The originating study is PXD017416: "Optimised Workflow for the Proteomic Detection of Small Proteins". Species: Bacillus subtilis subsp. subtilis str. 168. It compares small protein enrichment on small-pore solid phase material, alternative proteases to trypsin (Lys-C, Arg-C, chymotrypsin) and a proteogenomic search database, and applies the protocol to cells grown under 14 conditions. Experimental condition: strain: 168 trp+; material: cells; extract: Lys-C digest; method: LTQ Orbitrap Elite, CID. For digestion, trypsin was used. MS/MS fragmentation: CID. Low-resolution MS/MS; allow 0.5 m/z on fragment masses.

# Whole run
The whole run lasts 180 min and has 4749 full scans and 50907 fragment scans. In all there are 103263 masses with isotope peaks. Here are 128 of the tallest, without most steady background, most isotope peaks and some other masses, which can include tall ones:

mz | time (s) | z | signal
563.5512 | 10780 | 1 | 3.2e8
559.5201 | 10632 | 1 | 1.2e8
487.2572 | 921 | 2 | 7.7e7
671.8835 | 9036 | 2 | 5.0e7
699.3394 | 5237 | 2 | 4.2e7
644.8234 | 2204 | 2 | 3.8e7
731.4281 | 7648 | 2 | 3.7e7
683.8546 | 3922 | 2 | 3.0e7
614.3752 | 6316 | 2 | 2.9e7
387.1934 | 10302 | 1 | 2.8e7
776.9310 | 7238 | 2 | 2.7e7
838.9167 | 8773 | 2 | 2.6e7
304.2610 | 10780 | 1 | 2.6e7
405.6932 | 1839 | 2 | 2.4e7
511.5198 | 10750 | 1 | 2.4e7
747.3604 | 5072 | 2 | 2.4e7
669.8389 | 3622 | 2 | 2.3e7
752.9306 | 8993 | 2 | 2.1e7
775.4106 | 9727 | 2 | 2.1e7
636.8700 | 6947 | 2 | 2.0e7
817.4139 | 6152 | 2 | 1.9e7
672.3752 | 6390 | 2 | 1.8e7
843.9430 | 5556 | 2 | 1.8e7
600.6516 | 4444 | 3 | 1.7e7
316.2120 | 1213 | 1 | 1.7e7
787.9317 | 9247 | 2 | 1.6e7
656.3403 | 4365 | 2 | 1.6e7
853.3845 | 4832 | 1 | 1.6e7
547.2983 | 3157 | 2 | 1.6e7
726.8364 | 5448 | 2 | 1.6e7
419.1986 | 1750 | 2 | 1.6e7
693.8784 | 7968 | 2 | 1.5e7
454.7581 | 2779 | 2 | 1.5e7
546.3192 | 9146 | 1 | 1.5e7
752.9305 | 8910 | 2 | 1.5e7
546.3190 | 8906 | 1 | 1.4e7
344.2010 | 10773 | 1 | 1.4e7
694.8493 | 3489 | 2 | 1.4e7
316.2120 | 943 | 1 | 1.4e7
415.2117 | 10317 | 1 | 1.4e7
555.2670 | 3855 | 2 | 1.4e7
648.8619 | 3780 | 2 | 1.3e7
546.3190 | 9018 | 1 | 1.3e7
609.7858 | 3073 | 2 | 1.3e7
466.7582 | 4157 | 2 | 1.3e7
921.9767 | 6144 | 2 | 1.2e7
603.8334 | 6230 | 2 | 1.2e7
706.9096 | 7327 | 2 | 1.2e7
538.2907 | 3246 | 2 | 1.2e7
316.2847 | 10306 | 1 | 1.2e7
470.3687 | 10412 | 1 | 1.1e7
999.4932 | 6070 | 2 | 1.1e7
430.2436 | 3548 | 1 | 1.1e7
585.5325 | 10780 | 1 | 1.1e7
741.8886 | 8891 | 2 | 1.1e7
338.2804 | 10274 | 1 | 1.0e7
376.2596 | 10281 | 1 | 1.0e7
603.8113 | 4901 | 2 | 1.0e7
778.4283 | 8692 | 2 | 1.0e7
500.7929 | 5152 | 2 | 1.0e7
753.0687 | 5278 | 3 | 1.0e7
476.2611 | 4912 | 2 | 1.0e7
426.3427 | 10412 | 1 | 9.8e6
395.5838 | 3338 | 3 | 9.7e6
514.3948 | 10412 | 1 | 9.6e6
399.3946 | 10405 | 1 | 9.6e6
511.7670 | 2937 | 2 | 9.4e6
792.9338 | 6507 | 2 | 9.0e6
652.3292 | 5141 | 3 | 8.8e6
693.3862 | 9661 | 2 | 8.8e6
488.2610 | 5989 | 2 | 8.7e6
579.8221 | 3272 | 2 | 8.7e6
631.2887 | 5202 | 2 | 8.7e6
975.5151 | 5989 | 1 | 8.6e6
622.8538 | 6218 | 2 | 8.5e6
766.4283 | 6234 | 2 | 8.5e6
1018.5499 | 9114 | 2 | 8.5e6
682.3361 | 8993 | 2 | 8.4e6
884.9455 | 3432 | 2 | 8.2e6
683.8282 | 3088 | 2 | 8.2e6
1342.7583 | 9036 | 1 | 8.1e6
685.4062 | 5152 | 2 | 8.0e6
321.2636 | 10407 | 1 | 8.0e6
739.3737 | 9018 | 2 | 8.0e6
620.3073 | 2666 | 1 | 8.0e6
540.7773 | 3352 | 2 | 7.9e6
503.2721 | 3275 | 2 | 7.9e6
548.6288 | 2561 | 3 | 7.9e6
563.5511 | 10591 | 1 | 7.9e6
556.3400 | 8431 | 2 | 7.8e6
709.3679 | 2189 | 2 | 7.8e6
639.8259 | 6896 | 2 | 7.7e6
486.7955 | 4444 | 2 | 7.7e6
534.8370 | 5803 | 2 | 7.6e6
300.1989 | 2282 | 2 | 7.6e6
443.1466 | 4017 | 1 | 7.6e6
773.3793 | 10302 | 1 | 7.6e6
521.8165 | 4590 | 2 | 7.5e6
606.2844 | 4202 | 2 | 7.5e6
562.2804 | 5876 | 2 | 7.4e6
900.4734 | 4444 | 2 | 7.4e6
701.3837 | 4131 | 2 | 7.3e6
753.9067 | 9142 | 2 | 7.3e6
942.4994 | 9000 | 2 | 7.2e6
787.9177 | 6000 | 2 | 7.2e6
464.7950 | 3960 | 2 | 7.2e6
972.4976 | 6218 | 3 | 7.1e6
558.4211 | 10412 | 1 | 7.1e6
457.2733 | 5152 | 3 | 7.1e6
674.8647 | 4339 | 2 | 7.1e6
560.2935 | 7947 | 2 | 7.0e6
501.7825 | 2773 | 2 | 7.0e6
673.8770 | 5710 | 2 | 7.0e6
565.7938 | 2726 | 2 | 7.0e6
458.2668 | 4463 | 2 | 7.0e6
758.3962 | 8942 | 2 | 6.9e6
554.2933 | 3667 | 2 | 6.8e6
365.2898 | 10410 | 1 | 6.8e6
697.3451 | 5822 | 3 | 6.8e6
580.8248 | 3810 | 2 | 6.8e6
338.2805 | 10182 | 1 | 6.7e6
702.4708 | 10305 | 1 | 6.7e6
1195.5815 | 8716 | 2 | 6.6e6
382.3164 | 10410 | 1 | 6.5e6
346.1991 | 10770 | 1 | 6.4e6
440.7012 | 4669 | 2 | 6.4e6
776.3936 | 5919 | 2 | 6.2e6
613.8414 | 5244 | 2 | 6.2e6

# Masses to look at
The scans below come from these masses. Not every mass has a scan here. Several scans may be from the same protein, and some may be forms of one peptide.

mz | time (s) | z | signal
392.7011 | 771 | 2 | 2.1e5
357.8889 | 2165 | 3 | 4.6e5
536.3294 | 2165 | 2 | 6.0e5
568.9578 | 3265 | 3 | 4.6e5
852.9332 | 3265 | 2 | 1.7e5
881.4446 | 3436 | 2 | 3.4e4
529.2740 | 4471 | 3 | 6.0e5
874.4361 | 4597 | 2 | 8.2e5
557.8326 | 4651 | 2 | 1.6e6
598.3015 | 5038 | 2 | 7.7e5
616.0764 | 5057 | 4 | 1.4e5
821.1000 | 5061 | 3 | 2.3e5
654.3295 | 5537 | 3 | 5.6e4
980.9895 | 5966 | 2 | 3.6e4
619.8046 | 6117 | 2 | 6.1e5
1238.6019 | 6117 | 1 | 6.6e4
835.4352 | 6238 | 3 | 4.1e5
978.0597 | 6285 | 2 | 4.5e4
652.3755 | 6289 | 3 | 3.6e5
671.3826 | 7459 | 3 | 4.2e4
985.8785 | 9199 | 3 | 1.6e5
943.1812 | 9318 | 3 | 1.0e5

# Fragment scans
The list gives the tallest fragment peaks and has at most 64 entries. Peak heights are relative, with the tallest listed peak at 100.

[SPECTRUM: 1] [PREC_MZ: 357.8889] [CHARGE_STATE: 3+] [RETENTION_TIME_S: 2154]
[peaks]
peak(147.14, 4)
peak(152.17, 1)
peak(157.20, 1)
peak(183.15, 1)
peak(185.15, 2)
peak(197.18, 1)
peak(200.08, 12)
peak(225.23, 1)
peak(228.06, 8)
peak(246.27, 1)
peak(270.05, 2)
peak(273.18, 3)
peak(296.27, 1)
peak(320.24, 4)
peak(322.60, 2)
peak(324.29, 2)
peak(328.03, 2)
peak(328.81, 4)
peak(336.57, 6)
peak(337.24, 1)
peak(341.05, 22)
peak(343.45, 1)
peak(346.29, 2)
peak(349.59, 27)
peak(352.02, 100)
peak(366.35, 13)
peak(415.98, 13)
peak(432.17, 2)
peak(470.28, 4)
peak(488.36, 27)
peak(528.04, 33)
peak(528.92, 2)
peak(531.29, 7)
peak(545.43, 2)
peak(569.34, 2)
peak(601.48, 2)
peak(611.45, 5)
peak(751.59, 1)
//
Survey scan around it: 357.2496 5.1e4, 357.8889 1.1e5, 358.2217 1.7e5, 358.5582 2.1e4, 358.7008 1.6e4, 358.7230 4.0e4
ID: QLVSVIERK, 99%
Interpreted peaks: {"147.14": "y1 +K", "273.18": "y4²⁺ +IER", "322.60": "y5²⁺ +V", "366.35": "y6²⁺ +S", "415.98": "y7²⁺ +V", "341.05": "b3 +QLV", "324.29": "b3-NH3", "352.02": "parent-H2O³⁺"}

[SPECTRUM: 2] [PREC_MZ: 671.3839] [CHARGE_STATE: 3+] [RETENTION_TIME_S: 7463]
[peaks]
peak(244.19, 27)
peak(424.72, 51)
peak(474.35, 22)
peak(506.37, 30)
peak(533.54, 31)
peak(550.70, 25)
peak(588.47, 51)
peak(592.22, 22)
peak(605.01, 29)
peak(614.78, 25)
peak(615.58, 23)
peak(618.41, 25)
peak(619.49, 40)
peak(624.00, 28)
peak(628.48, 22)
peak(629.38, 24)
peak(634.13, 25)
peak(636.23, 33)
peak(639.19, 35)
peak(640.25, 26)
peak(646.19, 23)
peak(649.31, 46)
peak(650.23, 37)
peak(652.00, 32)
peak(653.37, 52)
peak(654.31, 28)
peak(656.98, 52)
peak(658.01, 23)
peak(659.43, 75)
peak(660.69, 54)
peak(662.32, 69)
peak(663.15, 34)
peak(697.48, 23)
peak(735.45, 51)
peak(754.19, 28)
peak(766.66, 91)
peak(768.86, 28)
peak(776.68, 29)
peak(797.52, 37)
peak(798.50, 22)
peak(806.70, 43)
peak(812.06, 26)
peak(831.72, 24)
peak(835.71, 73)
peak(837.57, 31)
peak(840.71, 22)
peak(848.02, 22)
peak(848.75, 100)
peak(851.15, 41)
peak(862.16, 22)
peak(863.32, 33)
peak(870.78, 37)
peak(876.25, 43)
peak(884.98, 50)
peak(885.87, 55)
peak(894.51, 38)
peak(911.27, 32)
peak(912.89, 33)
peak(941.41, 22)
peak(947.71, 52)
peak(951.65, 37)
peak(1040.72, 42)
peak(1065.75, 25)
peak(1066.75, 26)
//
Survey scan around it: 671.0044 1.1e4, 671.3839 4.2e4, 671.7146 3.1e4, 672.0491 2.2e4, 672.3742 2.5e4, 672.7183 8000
ID: (cam)-LTALHAALVNGGAFLYVPK, 55% or LTALH(cam)AALVNGGAFLYVPK, 5%
Too few site-determining ions to place the modification firmly.
Interpreted peaks for the first candidate: {"244.19": "y2 +PK", "506.37": "y4 +YV", "619.49": "y5 +L", "766.66": "y6 +F", "837.57": "y7 +A", "894.51": "y8 +G", "951.65": "y9 +G", "1065.75": "y10 +N", "533.54": "y10²⁺", "735.45": "b7", "848.75": "b8 +L", "947.71": "b9 +V", "474.35": "b9²⁺", "588.47": "b12²⁺ +NGG", "624.00": "b13²⁺ +A", "697.48": "b14²⁺ +F", "754.19": "b15²⁺ +L", "884.98": "b17²⁺ +YV", "835.71": "y16²⁺ or b16²⁺"}

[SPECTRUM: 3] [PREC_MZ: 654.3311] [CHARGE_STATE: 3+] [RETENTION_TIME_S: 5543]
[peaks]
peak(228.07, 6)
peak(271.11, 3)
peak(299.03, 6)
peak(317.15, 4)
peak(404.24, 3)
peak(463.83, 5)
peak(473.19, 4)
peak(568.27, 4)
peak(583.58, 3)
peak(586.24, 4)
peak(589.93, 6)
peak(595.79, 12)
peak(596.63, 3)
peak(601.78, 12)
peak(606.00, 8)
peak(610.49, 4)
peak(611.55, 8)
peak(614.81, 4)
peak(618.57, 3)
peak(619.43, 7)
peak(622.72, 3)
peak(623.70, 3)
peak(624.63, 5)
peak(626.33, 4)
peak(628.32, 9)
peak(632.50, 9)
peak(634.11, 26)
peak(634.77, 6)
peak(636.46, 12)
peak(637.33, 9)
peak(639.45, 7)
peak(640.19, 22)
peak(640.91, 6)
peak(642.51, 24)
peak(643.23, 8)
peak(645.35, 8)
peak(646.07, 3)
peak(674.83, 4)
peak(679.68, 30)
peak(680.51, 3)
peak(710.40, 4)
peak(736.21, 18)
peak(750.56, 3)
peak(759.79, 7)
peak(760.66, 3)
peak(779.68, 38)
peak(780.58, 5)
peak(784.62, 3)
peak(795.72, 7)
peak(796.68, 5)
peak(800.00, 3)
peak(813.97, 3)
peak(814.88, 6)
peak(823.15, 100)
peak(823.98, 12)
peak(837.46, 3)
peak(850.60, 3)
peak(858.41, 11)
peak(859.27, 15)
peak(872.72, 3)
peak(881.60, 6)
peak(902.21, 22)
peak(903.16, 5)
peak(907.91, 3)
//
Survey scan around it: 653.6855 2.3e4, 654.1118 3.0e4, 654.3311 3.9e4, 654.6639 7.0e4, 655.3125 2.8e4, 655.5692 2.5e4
ID: (carb)-DSASSIFNGIGKIEHGASK, 85%
Interpreted peaks: {"628.32": "y6", "463.83": "y9²⁺ +GKI", "679.68": "y13²⁺", "736.21": "y14²⁺ +I", "779.68": "y15²⁺ +S", "823.15": "y16²⁺ +S", "858.41": "y17²⁺ +A", "902.21": "y18²⁺ +S", "317.15": "b3 +(carb)-DSA", "404.24": "b4 +S", "228.07": "b2-H2O", "473.19": "b5-H2O", "586.24": "b6-H2O", "601.78": "b12-H2O²⁺ or y18³⁺"}

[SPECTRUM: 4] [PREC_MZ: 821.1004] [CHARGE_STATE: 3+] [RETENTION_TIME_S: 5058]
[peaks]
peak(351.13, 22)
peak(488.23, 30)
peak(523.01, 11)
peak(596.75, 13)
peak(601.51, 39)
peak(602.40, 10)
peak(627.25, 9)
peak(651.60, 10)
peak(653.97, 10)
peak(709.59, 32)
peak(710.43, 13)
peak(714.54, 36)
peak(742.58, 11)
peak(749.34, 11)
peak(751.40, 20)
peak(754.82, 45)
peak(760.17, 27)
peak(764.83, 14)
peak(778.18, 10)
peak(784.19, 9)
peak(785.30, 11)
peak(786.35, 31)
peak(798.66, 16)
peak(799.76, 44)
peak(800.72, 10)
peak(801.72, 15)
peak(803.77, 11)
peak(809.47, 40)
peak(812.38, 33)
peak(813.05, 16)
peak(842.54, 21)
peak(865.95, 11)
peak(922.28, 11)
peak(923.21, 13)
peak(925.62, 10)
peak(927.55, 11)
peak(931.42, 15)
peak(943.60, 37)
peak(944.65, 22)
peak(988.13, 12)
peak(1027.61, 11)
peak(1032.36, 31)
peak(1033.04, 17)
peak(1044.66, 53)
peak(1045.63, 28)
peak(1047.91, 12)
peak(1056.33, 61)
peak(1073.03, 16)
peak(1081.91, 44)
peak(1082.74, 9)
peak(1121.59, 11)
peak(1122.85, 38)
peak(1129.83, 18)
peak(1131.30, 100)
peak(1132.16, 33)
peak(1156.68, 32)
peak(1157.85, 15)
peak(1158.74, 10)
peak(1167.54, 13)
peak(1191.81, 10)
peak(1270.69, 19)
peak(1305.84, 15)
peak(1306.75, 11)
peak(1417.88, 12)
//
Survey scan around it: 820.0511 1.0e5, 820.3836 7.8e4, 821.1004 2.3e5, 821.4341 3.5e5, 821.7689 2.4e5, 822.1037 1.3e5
ID: TVVVGRGEQTENFTTQIIHFGK, 99%
Interpreted peaks: {"351.13": "y3 +FGK", "488.23": "y4 +H", "601.51": "y5 +I", "714.54": "y6 +I", "842.54": "y7 +Q", "943.60": "y8 +T", "1044.66": "y9 +T", "523.01": "y9²⁺", "1191.81": "y10 +F", "1305.84": "y11 +N", "1032.36": "y18²⁺", "1081.91": "y19²⁺ +V", "1131.30": "y20²⁺ +V", "754.82": "y20³⁺", "798.66": "b8", "1027.61": "b10 +QT", "1156.68": "b11 +E", "1270.69": "b12 +N", "709.59": "b13²⁺ +F", "760.17": "b14²⁺ +T", "1056.33": "b19²⁺", "1129.83": "b20²⁺ +F", "922.28": "b17-H2O²⁺", "925.62": "y16²⁺ or y8-H2O", "602.40": "y5 13C", "944.65": "y8 13C", "1045.63": "y9 13C", "1157.85": "b11 13C", "1306.75": "y11 13C"}

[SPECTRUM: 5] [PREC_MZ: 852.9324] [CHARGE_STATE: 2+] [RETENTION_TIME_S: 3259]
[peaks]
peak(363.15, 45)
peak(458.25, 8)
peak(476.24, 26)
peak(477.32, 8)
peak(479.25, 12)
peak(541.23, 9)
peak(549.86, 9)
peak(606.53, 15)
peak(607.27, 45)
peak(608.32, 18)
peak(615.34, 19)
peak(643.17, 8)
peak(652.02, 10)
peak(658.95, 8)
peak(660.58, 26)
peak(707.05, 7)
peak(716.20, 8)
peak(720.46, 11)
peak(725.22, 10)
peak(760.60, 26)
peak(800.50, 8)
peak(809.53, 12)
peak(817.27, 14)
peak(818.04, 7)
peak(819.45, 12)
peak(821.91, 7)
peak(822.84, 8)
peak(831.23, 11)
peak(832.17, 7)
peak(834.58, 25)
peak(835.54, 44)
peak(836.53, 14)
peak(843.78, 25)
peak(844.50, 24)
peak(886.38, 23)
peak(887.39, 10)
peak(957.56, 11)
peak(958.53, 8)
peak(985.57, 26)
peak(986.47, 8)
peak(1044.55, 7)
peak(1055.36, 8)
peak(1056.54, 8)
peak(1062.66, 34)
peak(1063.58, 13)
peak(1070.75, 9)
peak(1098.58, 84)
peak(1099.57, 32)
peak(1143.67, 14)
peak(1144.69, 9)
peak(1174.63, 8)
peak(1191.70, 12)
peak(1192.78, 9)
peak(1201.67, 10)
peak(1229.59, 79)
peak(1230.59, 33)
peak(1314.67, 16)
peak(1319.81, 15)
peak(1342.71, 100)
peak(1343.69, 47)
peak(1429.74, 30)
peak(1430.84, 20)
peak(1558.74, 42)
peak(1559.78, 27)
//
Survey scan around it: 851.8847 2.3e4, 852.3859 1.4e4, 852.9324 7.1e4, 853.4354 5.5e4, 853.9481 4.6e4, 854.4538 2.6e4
ID: ANAEQESRVLMLSEK, 99%
Interpreted peaks: {"363.15": "y3 +SEK", "476.24": "y4 +L", "607.27": "y5 +M", "720.46": "y6 +L", "819.45": "y7 +V", "1062.66": "y9 +SR", "1191.70": "y10 +E", "1319.81": "y11 +Q", "660.58": "y11²⁺", "760.60": "y13²⁺ +AE", "643.17": "b6", "886.38": "b8 +SR", "985.57": "b9 +V", "1098.58": "b10 +L", "549.86": "b10²⁺", "1229.59": "b11 +M", "1342.71": "b12 +L", "1429.74": "b13 +S", "1558.74": "b14 +E", "458.25": "y4-H2O", "957.56": "y8-H2O", "1044.55": "y9-H2O", "1174.63": "y10-NH3", "1314.67": "a12", "615.34": "a6 or b11²⁺", "843.78": "parent-H2O²⁺", "477.32": "y4 13C", "608.32": "y5 13C", "887.39": "b8 13C", "986.47": "b9 13C", "1063.58": "y9 13C", "1099.57": "b10 13C", "1192.78": "y10 13C", "1230.59": "b11 13C", "1343.69": "b12 13C", "1430.84": "b13 13C", "1559.78": "b14 13C"}

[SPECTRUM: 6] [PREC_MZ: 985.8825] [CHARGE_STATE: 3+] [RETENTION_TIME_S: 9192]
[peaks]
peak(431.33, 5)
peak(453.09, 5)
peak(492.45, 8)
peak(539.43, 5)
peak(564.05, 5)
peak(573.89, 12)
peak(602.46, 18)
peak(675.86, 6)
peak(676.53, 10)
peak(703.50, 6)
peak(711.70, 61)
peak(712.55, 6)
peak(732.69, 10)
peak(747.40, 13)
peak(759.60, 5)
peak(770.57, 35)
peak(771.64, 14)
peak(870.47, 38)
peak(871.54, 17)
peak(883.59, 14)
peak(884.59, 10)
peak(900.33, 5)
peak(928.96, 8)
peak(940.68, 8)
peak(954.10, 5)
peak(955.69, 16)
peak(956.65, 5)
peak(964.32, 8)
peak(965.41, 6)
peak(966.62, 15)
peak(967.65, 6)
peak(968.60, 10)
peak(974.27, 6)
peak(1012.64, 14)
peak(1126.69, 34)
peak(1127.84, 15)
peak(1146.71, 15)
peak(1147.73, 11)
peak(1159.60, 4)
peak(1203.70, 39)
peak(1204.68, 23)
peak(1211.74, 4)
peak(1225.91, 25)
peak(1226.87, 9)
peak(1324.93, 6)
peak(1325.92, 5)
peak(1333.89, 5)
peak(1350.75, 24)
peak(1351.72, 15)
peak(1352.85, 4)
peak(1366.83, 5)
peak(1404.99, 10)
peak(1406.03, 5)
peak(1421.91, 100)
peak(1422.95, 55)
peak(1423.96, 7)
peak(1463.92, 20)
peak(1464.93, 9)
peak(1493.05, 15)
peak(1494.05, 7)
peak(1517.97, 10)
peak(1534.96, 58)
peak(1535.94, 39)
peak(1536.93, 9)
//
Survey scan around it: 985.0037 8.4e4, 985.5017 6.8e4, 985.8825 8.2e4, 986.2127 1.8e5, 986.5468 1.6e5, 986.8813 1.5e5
ID: (carb)-EEAERLVIYGFLAPVVNELPIEGVKK, 75%
Interpreted peaks: {"431.33": "y4", "770.57": "y7 +PIE", "883.59": "y8 +L", "1012.64": "y9 +E", "1126.69": "y10 +N", "564.05": "y10²⁺", "1225.91": "y11 +V", "1324.93": "y12 +V", "1421.91": "y13 +P", "711.70": "y13²⁺", "1493.05": "y14 +A", "747.40": "y14²⁺", "928.96": "y25³⁺", "870.47": "b7", "1146.71": "b9 +IY", "573.89": "b9²⁺", "1203.70": "b10 +G", "602.46": "b10²⁺", "1350.75": "b11 +F", "675.86": "b11²⁺", "1463.92": "b12 +L", "732.69": "b12²⁺", "1534.96": "b13 +A", "966.62": "b8-NH3", "955.69": "a8", "771.64": "y7 13C", "871.54": "b7 13C", "884.59": "y8 13C", "967.65": "b8-NH3 13C", "1127.84": "y10 13C", "1147.73": "b9 13C", "1204.68": "b10 13C", "1226.87": "y11 13C", "1325.92": "y12 13C", "1351.72": "b11 13C", "1422.95": "y13 13C", "1464.93": "b12 13C", "1494.05": "y14 13C", "1535.94": "b13 13C"}

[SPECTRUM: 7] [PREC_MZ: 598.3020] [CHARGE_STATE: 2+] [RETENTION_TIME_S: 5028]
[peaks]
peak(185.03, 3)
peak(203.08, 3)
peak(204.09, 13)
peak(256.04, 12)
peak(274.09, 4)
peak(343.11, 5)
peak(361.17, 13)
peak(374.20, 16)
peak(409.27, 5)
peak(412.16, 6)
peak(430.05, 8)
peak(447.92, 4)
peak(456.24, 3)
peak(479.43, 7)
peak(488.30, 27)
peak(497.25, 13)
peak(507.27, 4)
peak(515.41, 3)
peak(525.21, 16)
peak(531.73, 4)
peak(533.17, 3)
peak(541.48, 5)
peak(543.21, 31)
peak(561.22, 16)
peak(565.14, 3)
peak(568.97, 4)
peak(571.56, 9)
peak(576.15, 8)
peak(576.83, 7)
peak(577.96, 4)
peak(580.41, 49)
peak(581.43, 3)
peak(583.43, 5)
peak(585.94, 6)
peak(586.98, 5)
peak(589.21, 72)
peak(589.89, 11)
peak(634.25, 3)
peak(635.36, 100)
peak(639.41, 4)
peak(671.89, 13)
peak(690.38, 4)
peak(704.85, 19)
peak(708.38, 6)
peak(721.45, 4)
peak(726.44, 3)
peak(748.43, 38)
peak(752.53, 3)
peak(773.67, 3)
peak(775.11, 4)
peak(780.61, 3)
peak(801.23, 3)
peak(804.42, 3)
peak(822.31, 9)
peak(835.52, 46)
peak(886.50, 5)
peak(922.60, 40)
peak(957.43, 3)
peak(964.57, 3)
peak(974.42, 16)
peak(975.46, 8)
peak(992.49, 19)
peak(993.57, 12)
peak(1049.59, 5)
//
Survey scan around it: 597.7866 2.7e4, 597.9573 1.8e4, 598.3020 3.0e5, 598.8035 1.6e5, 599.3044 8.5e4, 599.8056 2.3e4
ID: DSASSIFNGIGK, 99%
Interpreted peaks: {"204.09": "y2 +GK", "374.20": "y4 +GI", "488.30": "y5 +N", "635.36": "y6 +F", "748.43": "y7 +I", "835.52": "y8 +S", "922.60": "y9 +S", "993.57": "y10 +A", "497.25": "y10²⁺", "203.08": "b2 +DS", "274.09": "b3 +A", "361.17": "b4 +S", "561.22": "b6 +SI", "708.38": "b7 +F", "822.31": "b8 +N", "992.49": "b10 +GI", "1049.59": "b11 +G", "185.03": "b2-H2O", "256.04": "b3-H2O", "343.11": "b4-H2O", "430.05": "b5-H2O", "543.21": "b6-H2O", "690.38": "b7-H2O", "804.42": "b8-H2O", "974.42": "b10-H2O", "589.21": "parent-H2O²⁺"}

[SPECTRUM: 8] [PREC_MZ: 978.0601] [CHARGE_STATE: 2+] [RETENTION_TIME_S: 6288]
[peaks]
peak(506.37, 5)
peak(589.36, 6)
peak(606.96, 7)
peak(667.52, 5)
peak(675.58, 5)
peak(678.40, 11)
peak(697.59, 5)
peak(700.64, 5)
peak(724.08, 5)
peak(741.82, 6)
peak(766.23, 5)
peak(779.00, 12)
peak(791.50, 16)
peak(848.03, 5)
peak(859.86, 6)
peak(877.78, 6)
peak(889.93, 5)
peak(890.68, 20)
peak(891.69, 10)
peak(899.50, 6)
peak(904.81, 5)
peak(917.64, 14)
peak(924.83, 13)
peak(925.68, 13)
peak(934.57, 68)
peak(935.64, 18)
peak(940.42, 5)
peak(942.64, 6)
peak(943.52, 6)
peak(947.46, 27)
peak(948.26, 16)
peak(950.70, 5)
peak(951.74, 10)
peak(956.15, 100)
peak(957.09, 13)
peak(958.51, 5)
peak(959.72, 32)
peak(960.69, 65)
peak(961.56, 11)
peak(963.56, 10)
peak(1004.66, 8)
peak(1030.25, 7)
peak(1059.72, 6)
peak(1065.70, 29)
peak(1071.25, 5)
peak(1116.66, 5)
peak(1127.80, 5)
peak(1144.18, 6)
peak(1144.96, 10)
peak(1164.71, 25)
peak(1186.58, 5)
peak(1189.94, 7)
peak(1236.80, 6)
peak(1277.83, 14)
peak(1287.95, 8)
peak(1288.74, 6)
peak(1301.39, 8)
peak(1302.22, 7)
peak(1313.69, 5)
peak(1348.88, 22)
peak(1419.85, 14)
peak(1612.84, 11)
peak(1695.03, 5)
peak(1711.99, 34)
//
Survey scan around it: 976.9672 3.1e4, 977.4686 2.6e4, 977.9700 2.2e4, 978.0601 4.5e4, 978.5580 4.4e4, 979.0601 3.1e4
ID: LTALHAALVNGGAFLYVPK, 99%
Interpreted peaks: {"506.37": "y4", "951.74": "y9", "1065.70": "y10 +N", "1164.71": "y11 +V", "1277.83": "y12 +L", "1348.88": "y13 +A", "1419.85": "y14 +A", "779.00": "y15²⁺ +H", "678.40": "b7", "791.50": "b8 +L", "890.68": "b9 +V", "1004.66": "b10 +N", "1612.84": "b16", "1711.99": "b17 +V", "934.57": "y9-NH3", "589.36": "b6-H2O", "1695.03": "b17-NH3", "891.69": "b9 13C", "935.64": "y9-NH3 13C"}

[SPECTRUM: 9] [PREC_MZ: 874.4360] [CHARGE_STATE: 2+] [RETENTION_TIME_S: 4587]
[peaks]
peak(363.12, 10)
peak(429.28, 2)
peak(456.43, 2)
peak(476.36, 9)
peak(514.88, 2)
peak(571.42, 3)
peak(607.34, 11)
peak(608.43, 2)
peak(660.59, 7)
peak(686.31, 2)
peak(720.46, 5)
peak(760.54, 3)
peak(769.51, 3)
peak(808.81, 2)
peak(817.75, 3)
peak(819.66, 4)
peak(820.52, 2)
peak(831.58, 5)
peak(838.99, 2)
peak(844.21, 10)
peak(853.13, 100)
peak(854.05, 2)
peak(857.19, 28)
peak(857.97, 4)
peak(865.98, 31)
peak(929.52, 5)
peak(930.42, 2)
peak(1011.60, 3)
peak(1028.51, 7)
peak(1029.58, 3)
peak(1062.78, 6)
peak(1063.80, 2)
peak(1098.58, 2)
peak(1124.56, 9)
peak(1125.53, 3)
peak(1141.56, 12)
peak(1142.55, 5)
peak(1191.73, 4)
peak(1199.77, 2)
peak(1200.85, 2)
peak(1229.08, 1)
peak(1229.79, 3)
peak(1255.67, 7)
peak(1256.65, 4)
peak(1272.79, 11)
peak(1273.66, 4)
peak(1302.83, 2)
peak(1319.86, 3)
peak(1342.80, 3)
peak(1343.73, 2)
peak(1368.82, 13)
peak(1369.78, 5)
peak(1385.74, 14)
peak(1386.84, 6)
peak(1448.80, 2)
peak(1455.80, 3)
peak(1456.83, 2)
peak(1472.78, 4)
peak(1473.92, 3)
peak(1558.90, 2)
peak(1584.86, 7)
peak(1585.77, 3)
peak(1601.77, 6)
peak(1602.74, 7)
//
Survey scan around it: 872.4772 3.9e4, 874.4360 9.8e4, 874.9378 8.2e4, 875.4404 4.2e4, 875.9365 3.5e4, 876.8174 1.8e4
Relative to scan 5, this peptide measures about 43.01 Da heavier. Shared peaks include that scan's y5, y6, y7, y9, y10, y11, y11²⁺ and y13²⁺. Moved by the same mass: that scan's b6 to 686.31, b8 to 929.52, b9 to 1028.51, b10 to 1141.56, b11 to 1272.79.
ID: (carb)-ANAEQESRVLMLSEK, 85%
Interpreted peaks: {"363.12": "y3 +SEK", "476.36": "y4 +L", "607.34": "y5 +M", "720.46": "y6 +L", "819.66": "y7 +V", "1062.78": "y9 +SR", "1191.73": "y10 +E", "1319.86": "y11 +Q", "660.59": "y11²⁺", "1448.80": "y12 +E", "760.54": "y13²⁺ +A", "429.28": "b4", "686.31": "b6 +QE", "929.52": "b8 +SR", "1028.51": "b9 +V", "1141.56": "b10 +L", "1272.79": "b11 +M", "1385.74": "b12 +L", "1472.78": "b13 +S", "1601.77": "b14 +E", "1011.60": "b9-NH3", "1124.56": "b10-NH3", "1255.67": "b11-NH3", "1368.82": "b12-NH3", "1455.80": "b13-NH3", "1584.86": "b14-NH3", "608.43": "y5 13C", "820.52": "y7 13C", "930.42": "b8 13C", "1029.58": "b9 13C", "1063.80": "y9 13C", "1125.53": "b10-NH3 13C", "1142.55": "b10 13C", "1256.65": "b11-NH3 13C", "1273.66": "b11 13C", "1369.78": "b12-NH3 13C", "1386.84": "b12 13C", "1456.83": "b13-NH3 13C", "1473.92": "b13 13C", "1585.77": "b14-NH3 13C", "1602.74": "b14 13C"}

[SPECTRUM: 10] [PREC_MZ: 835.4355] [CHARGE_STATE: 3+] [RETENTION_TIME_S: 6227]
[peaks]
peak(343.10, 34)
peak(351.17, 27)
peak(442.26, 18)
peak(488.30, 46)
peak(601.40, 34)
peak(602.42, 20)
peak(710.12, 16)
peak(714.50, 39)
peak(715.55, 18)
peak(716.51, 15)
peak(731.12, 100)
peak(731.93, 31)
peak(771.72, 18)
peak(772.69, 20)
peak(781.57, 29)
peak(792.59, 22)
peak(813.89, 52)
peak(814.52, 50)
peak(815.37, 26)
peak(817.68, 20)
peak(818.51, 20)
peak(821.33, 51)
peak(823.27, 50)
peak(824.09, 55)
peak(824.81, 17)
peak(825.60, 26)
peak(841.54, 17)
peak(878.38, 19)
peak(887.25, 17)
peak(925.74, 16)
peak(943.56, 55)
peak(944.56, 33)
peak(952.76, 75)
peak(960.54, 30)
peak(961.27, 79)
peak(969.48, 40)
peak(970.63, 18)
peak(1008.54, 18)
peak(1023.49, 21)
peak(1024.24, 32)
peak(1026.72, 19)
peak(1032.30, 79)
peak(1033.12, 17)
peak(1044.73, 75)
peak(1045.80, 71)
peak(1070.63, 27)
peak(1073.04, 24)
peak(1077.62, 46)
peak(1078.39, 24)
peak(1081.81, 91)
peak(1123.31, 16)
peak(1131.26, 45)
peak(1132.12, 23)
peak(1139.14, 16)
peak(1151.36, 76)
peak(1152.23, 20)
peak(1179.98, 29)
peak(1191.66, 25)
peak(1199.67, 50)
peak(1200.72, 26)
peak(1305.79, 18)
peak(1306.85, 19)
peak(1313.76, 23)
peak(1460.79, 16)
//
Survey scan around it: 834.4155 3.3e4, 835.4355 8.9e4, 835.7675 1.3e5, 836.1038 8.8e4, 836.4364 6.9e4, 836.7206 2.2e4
Compared with scan 4, this peptide measures about 43.01 Da heavier. Shared peaks include that scan's y6, y8, y9, y10, y11, y18²⁺, y19²⁺ and y20²⁺. Shifted by that mass, divided by the ion's charge: scan 4's b8 to 841.54, b10 to 1070.63, b11 to 1199.67, b12 to 1313.76, b13²⁺ to 731.12.
ID: (carb)-TVVVGRGEQTENFTTQIIHFGK, 90%
Interpreted peaks: {"351.17": "y3 +FGK", "488.30": "y4 +H", "601.40": "y5 +I", "714.50": "y6 +I", "943.56": "y8 +TQ", "1044.73": "y9 +T", "1191.66": "y10 +F", "1305.79": "y11 +N", "925.74": "y16²⁺", "1032.30": "y18²⁺ +GR", "1081.81": "y19²⁺ +V", "1131.26": "y20²⁺ +V", "343.10": "b3 +(carb)-TVV", "442.26": "b4 +V", "841.54": "b8", "969.48": "b9 +Q", "1070.63": "b10 +T", "1199.67": "b11 +E", "1313.76": "b12 +N", "1460.79": "b13 +F", "731.12": "b13²⁺", "781.57": "b14²⁺ +T", "952.76": "b17²⁺ +TQI", "1077.62": "b19²⁺ +IH", "1151.36": "b20²⁺ +F", "1179.98": "b21²⁺ +G", "825.60": "y7-NH3", "715.55": "y6 13C", "944.56": "y8 13C", "970.63": "b9 13C", "1200.72": "b11 13C"}

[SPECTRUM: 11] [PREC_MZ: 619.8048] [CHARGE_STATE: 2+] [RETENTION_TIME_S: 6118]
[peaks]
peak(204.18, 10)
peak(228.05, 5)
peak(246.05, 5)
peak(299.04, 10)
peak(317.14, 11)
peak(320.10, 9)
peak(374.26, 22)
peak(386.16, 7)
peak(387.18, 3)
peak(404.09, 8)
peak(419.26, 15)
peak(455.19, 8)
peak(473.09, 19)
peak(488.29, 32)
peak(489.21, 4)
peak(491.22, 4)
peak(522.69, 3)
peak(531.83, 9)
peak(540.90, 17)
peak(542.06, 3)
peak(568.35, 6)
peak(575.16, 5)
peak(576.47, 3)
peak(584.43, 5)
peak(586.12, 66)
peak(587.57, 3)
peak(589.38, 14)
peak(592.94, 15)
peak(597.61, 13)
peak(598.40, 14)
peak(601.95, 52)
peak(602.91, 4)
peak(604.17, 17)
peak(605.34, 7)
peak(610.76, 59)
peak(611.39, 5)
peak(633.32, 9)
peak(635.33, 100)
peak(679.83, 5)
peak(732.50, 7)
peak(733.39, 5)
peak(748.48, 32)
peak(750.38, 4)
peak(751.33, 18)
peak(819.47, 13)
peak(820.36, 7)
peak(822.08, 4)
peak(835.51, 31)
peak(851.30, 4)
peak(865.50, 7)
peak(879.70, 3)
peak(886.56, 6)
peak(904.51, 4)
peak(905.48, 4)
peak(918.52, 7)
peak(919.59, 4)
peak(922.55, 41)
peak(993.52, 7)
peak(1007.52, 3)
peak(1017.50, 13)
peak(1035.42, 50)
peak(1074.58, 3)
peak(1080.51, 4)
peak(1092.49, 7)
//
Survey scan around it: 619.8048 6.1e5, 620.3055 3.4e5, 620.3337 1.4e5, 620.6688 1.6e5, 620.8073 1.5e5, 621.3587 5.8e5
Compared with scan 7, the neutral mass is about 43.01 Da heavier. The peaks in common include that scan's y2, y4, y5, y6, y7, y8, y9 and y10. Moved by the same mass: that scan's b2 to 246.05, b4 to 404.09, b6 to 604.17, b7 to 751.33, b8 to 865.50.
ID: (carb)-DSASSIFNGIGK, 85%
Interpreted peaks: {"204.18": "y2 +GK", "374.26": "y4 +GI", "488.29": "y5 +N", "635.33": "y6 +F", "748.48": "y7 +I", "835.51": "y8 +S", "922.55": "y9 +S", "993.52": "y10 +A", "1080.51": "y11 +S", "540.90": "y11²⁺", "246.05": "b2 +(carb)-DS", "404.09": "b4 +AS", "491.22": "b5 +S", "604.17": "b6 +I", "751.33": "b7 +F", "865.50": "b8 +N", "1035.42": "b10 +GI", "1092.49": "b11 +G", "531.83": "y11-H2O²⁺", "228.05": "b2-H2O", "299.04": "b3-H2O", "386.16": "b4-H2O", "473.09": "b5-H2O", "1017.50": "b10-H2O", "1074.58": "b11-H2O", "1007.52": "a10", "317.14": "b3 or y3", "610.76": "parent-H2O²⁺", "489.21": "y5 13C", "605.34": "b6 13C"}

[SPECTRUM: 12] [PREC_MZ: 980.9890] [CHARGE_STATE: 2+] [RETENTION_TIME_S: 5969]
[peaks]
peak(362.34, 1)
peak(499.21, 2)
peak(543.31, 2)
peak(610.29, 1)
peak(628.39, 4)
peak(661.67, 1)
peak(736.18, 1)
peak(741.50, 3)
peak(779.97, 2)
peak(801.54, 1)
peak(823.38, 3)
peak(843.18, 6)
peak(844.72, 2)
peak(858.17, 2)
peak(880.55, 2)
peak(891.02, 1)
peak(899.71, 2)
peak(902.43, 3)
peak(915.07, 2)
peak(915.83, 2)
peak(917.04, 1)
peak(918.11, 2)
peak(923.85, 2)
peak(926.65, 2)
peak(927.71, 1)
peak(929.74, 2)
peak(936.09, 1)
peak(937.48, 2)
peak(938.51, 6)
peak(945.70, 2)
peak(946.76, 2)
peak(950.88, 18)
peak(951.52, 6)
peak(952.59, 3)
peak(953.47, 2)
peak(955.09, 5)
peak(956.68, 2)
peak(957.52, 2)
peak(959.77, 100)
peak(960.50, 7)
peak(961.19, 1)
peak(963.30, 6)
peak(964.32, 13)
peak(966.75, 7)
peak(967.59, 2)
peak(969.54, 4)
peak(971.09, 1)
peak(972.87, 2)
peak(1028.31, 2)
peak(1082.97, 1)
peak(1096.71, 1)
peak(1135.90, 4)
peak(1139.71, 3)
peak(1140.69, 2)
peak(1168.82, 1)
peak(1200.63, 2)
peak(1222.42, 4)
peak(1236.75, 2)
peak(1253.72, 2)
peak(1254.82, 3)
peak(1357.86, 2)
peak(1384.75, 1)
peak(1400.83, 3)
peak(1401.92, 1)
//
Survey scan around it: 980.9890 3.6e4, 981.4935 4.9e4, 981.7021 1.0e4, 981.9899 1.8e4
ID: DSASSIFNGIGK(carb)IEHGASK, 35%
Interpreted peaks: {"628.39": "y6", "741.50": "y7 +I", "969.54": "y9 +GK(carb)", "1139.71": "y11 +GI", "1253.72": "y12 +N", "1400.83": "y13 +F", "951.52": "y9-H2O", "543.31": "b6-H2O", "1140.69": "y11 13C", "1401.92": "y13 13C"}

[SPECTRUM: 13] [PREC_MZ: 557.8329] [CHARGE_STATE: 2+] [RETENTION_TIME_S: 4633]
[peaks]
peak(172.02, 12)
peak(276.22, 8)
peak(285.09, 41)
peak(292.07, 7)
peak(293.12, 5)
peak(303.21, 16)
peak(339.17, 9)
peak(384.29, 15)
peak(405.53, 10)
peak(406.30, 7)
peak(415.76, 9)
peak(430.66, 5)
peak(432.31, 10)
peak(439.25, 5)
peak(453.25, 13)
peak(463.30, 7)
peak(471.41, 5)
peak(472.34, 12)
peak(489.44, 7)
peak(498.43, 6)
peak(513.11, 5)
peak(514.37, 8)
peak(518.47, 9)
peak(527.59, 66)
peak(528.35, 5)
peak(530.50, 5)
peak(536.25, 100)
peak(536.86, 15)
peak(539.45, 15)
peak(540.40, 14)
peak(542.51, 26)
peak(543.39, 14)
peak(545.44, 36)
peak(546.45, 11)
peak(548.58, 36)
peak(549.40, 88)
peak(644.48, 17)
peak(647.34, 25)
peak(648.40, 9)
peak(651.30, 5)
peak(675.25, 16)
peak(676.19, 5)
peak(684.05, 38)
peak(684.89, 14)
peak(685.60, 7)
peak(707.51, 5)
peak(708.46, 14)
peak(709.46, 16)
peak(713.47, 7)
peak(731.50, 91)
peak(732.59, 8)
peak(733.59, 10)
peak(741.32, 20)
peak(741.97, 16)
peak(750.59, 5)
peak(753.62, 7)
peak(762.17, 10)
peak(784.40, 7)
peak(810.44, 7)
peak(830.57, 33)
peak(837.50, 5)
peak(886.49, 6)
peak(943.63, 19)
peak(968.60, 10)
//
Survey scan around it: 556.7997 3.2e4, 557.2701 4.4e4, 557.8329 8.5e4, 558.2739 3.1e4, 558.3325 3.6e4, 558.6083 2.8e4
ID: (carb)-QLVSVIERK, 90%
Interpreted peaks: {"303.21": "y2 +RK", "432.31": "y3 +E", "545.44": "y4 +I", "644.48": "y5 +V", "731.50": "y6 +S", "830.57": "y7 +V", "415.76": "y7²⁺", "943.63": "y8 +L", "472.34": "y8²⁺", "172.02": "b1 +(carb)-Q", "285.09": "b2 +L", "384.29": "b3 +V", "471.41": "b4 +S", "968.60": "b8", "713.47": "y6-H2O", "453.25": "b4-H2O", "548.58": "parent-H2O²⁺", "546.45": "y4 13C", "732.59": "y6 13C"}

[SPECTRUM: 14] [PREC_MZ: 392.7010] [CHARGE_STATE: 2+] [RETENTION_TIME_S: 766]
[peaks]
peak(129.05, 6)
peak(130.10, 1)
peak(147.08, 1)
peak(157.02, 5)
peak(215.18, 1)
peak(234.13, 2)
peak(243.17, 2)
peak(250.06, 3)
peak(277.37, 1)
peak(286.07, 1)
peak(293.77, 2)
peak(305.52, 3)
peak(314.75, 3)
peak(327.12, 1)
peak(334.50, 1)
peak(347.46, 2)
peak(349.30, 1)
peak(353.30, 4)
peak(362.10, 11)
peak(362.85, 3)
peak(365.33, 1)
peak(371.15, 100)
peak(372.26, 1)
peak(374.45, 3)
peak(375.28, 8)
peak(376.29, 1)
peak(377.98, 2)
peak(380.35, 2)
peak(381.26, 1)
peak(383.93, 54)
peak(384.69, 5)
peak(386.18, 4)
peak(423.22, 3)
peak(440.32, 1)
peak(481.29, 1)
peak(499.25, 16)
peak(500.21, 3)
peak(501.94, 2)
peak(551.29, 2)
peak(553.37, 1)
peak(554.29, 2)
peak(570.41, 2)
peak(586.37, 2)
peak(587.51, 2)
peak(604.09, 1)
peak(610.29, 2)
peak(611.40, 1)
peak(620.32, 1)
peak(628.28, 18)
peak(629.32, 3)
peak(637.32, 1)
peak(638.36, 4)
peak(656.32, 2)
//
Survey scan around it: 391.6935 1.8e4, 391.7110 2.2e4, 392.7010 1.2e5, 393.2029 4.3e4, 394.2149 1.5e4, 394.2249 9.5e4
ID: (carb)-IEHGASK, 85%
Interpreted peaks: {"362.10": "y4", "499.25": "y5 +H", "628.28": "y6 +E", "314.75": "y6²⁺", "157.02": "b1 +(carb)-I", "423.22": "b3 +EH", "551.29": "b5 +GA", "638.36": "b6 +S", "383.93": "parent-H2O²⁺", "500.21": "y5 13C", "629.32": "y6 13C"}

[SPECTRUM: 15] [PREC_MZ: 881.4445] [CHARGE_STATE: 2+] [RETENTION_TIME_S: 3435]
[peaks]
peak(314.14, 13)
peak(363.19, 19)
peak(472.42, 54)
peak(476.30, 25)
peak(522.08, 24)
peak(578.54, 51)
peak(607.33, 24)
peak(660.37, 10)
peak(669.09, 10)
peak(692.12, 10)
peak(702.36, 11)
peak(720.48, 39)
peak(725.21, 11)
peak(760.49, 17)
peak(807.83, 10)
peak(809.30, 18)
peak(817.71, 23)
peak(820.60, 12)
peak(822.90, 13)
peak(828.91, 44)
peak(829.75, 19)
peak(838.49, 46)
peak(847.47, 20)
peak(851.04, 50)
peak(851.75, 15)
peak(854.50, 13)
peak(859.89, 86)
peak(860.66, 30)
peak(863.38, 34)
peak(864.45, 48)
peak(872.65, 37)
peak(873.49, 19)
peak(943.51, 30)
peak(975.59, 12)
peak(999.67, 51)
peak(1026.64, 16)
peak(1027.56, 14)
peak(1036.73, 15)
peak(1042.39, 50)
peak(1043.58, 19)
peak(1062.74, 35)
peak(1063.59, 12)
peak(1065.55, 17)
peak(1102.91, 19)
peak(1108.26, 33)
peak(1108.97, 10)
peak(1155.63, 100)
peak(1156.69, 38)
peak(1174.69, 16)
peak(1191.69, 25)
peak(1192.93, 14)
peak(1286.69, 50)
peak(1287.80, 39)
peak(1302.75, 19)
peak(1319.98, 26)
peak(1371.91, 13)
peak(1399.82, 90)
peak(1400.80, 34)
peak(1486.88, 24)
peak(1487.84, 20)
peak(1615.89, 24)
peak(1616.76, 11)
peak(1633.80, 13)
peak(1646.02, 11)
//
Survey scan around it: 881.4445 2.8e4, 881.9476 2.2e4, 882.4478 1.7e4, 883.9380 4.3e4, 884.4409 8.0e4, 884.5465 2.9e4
Relative to scan 5, the neutral mass is about 57.02 Da heavier. Recurring here: that scan's y3, y4, y5, y6, y9, y10, y11²⁺ and y13²⁺. Moved by the same mass, divided by the ion's charge: that scan's b8 to 943.51, b10 to 1155.63, b10²⁺ to 578.54, b11 to 1286.69, b12 to 1399.82.
ID: (cam)-ANAEQESRVLMLSEK, 85%
Interpreted peaks: {"363.19": "y3 +SEK", "476.30": "y4 +L", "607.33": "y5 +M", "720.48": "y6 +L", "975.59": "y8 +RV", "1062.74": "y9 +S", "1191.69": "y10 +E", "660.37": "y11²⁺ +Q", "725.21": "y12²⁺ +E", "760.49": "y13²⁺ +A", "1633.80": "y14 +N", "817.71": "y14²⁺", "314.14": "b3 +(cam)-ANA", "943.51": "b8", "472.42": "b8²⁺", "1155.63": "b10 +VL", "578.54": "b10²⁺", "1286.69": "b11 +M", "1399.82": "b12 +L", "1486.88": "b13 +S", "1615.89": "b14 +E", "1174.69": "y10-NH3", "1302.75": "y11-NH3", "872.65": "parent-H2O²⁺", "1063.59": "y9 13C", "1156.69": "b10 13C", "1287.80": "b11 13C", "1400.80": "b12 13C", "1487.84": "b13 13C", "1616.76": "b14 13C"}

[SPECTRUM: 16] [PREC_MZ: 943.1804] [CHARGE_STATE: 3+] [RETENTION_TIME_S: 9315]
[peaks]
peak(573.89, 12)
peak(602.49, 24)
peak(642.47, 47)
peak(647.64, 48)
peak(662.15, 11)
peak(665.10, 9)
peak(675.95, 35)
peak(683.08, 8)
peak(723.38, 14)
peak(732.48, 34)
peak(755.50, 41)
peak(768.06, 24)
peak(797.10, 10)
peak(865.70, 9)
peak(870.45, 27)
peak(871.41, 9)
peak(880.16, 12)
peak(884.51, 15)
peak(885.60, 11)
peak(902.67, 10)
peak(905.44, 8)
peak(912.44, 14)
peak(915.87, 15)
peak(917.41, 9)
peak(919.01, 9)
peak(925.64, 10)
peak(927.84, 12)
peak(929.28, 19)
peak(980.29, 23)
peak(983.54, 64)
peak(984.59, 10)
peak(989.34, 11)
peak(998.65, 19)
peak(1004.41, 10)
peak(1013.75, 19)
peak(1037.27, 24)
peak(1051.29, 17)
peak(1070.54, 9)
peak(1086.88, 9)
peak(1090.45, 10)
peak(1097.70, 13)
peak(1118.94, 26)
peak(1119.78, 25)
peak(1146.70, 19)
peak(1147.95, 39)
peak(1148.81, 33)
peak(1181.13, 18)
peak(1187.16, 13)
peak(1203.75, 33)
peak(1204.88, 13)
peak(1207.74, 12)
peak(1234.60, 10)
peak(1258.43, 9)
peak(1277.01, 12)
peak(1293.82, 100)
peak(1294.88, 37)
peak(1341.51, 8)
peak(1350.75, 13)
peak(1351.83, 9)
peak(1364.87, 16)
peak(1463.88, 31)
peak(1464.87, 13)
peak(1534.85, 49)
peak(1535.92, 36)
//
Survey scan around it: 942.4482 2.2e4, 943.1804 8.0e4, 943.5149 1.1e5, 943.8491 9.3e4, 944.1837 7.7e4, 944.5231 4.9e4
ID: (carb)-EEAERLVIYGFLAPVVNELPIEGVK, 40%
Interpreted peaks: {"642.47": "y6", "755.50": "y7 +L", "884.51": "y8 +E", "998.65": "y9 +N", "1097.70": "y10 +V", "1293.82": "y12 +PV", "647.64": "y12²⁺", "1364.87": "y13 +A", "683.08": "y13²⁺", "870.45": "b7", "983.54": "b8 +I", "1146.70": "b9 +Y", "573.89": "b9²⁺", "1203.75": "b10 +G", "602.49": "b10²⁺", "1350.75": "b11 +F", "675.95": "b11²⁺", "1463.88": "b12 +L", "732.48": "b12²⁺", "1534.85": "b13 +A", "768.06": "b13²⁺", "915.87": "b16²⁺ +PVV", "1037.27": "b18²⁺ +NE", "1341.51": "b24²⁺", "871.41": "b7 13C", "984.59": "b8 13C", "1204.88": "b10 13C", "1294.88": "y12 13C", "1351.83": "b11 13C", "1464.87": "b12 13C", "1535.92": "b13 13C"}

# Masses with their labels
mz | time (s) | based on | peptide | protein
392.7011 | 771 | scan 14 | (carb)-IEHGASK | sufD
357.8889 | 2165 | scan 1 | QLVSVIERK | sufD
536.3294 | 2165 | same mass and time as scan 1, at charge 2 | QLVSVIERK | sufD
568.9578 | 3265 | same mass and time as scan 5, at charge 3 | ANAEQESRVLMLSEK | sufD
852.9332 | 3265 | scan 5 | ANAEQESRVLMLSEK | sufD
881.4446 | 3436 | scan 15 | (cam)-ANAEQESRVLMLSEK | sufD
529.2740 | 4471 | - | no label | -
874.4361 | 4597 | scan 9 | (carb)-ANAEQESRVLMLSEK | sufD
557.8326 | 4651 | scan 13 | (carb)-QLVSVIERK | sufD
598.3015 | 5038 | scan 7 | DSASSIFNGIGK | sufD
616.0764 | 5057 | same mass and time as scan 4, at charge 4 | TVVVGRGEQTENFTTQIIHFGK | sufD
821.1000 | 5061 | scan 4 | TVVVGRGEQTENFTTQIIHFGK | sufD
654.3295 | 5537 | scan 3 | (carb)-DSASSIFNGIGKIEHGASK | sufD
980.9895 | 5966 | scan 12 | DSASSIFNGIGK(carb)IEHGASK (only a guess) | sufD, if the peptide is right
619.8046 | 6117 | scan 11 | (carb)-DSASSIFNGIGK | sufD
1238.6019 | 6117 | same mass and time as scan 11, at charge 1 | (carb)-DSASSIFNGIGK | sufD
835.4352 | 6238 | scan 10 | (carb)-TVVVGRGEQTENFTTQIIHFGK | sufD
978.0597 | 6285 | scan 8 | LTALHAALVNGGAFLYVPK | sufD
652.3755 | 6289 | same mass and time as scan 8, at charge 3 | LTALHAALVNGGAFLYVPK | sufD
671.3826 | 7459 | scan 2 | (cam)-LTALHAALVNGGAFLYVPK (uncertain) | sufD, if the peptide is right
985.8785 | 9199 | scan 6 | (carb)-EEAERLVIYGFLAPVVNELPIEGVKK (uncertain) | sufD, if the peptide is right
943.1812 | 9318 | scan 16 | (carb)-EEAERLVIYGFLAPVVNELPIEGVK (only a guess) | sufD, if the peptide is right

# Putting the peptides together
- Scans 1, 3, 4, 5, 7, 8, 9, 10, 11, 13, 14 and 15: 7 peptides of Iron-sulfur cluster assembly protein SufD (sufD, O32165). These scans cover residues 146-164, 290-311, 325-358 and 427-435 of its 437 residues. Scans 2, 6, 12 and 16 may belong here too.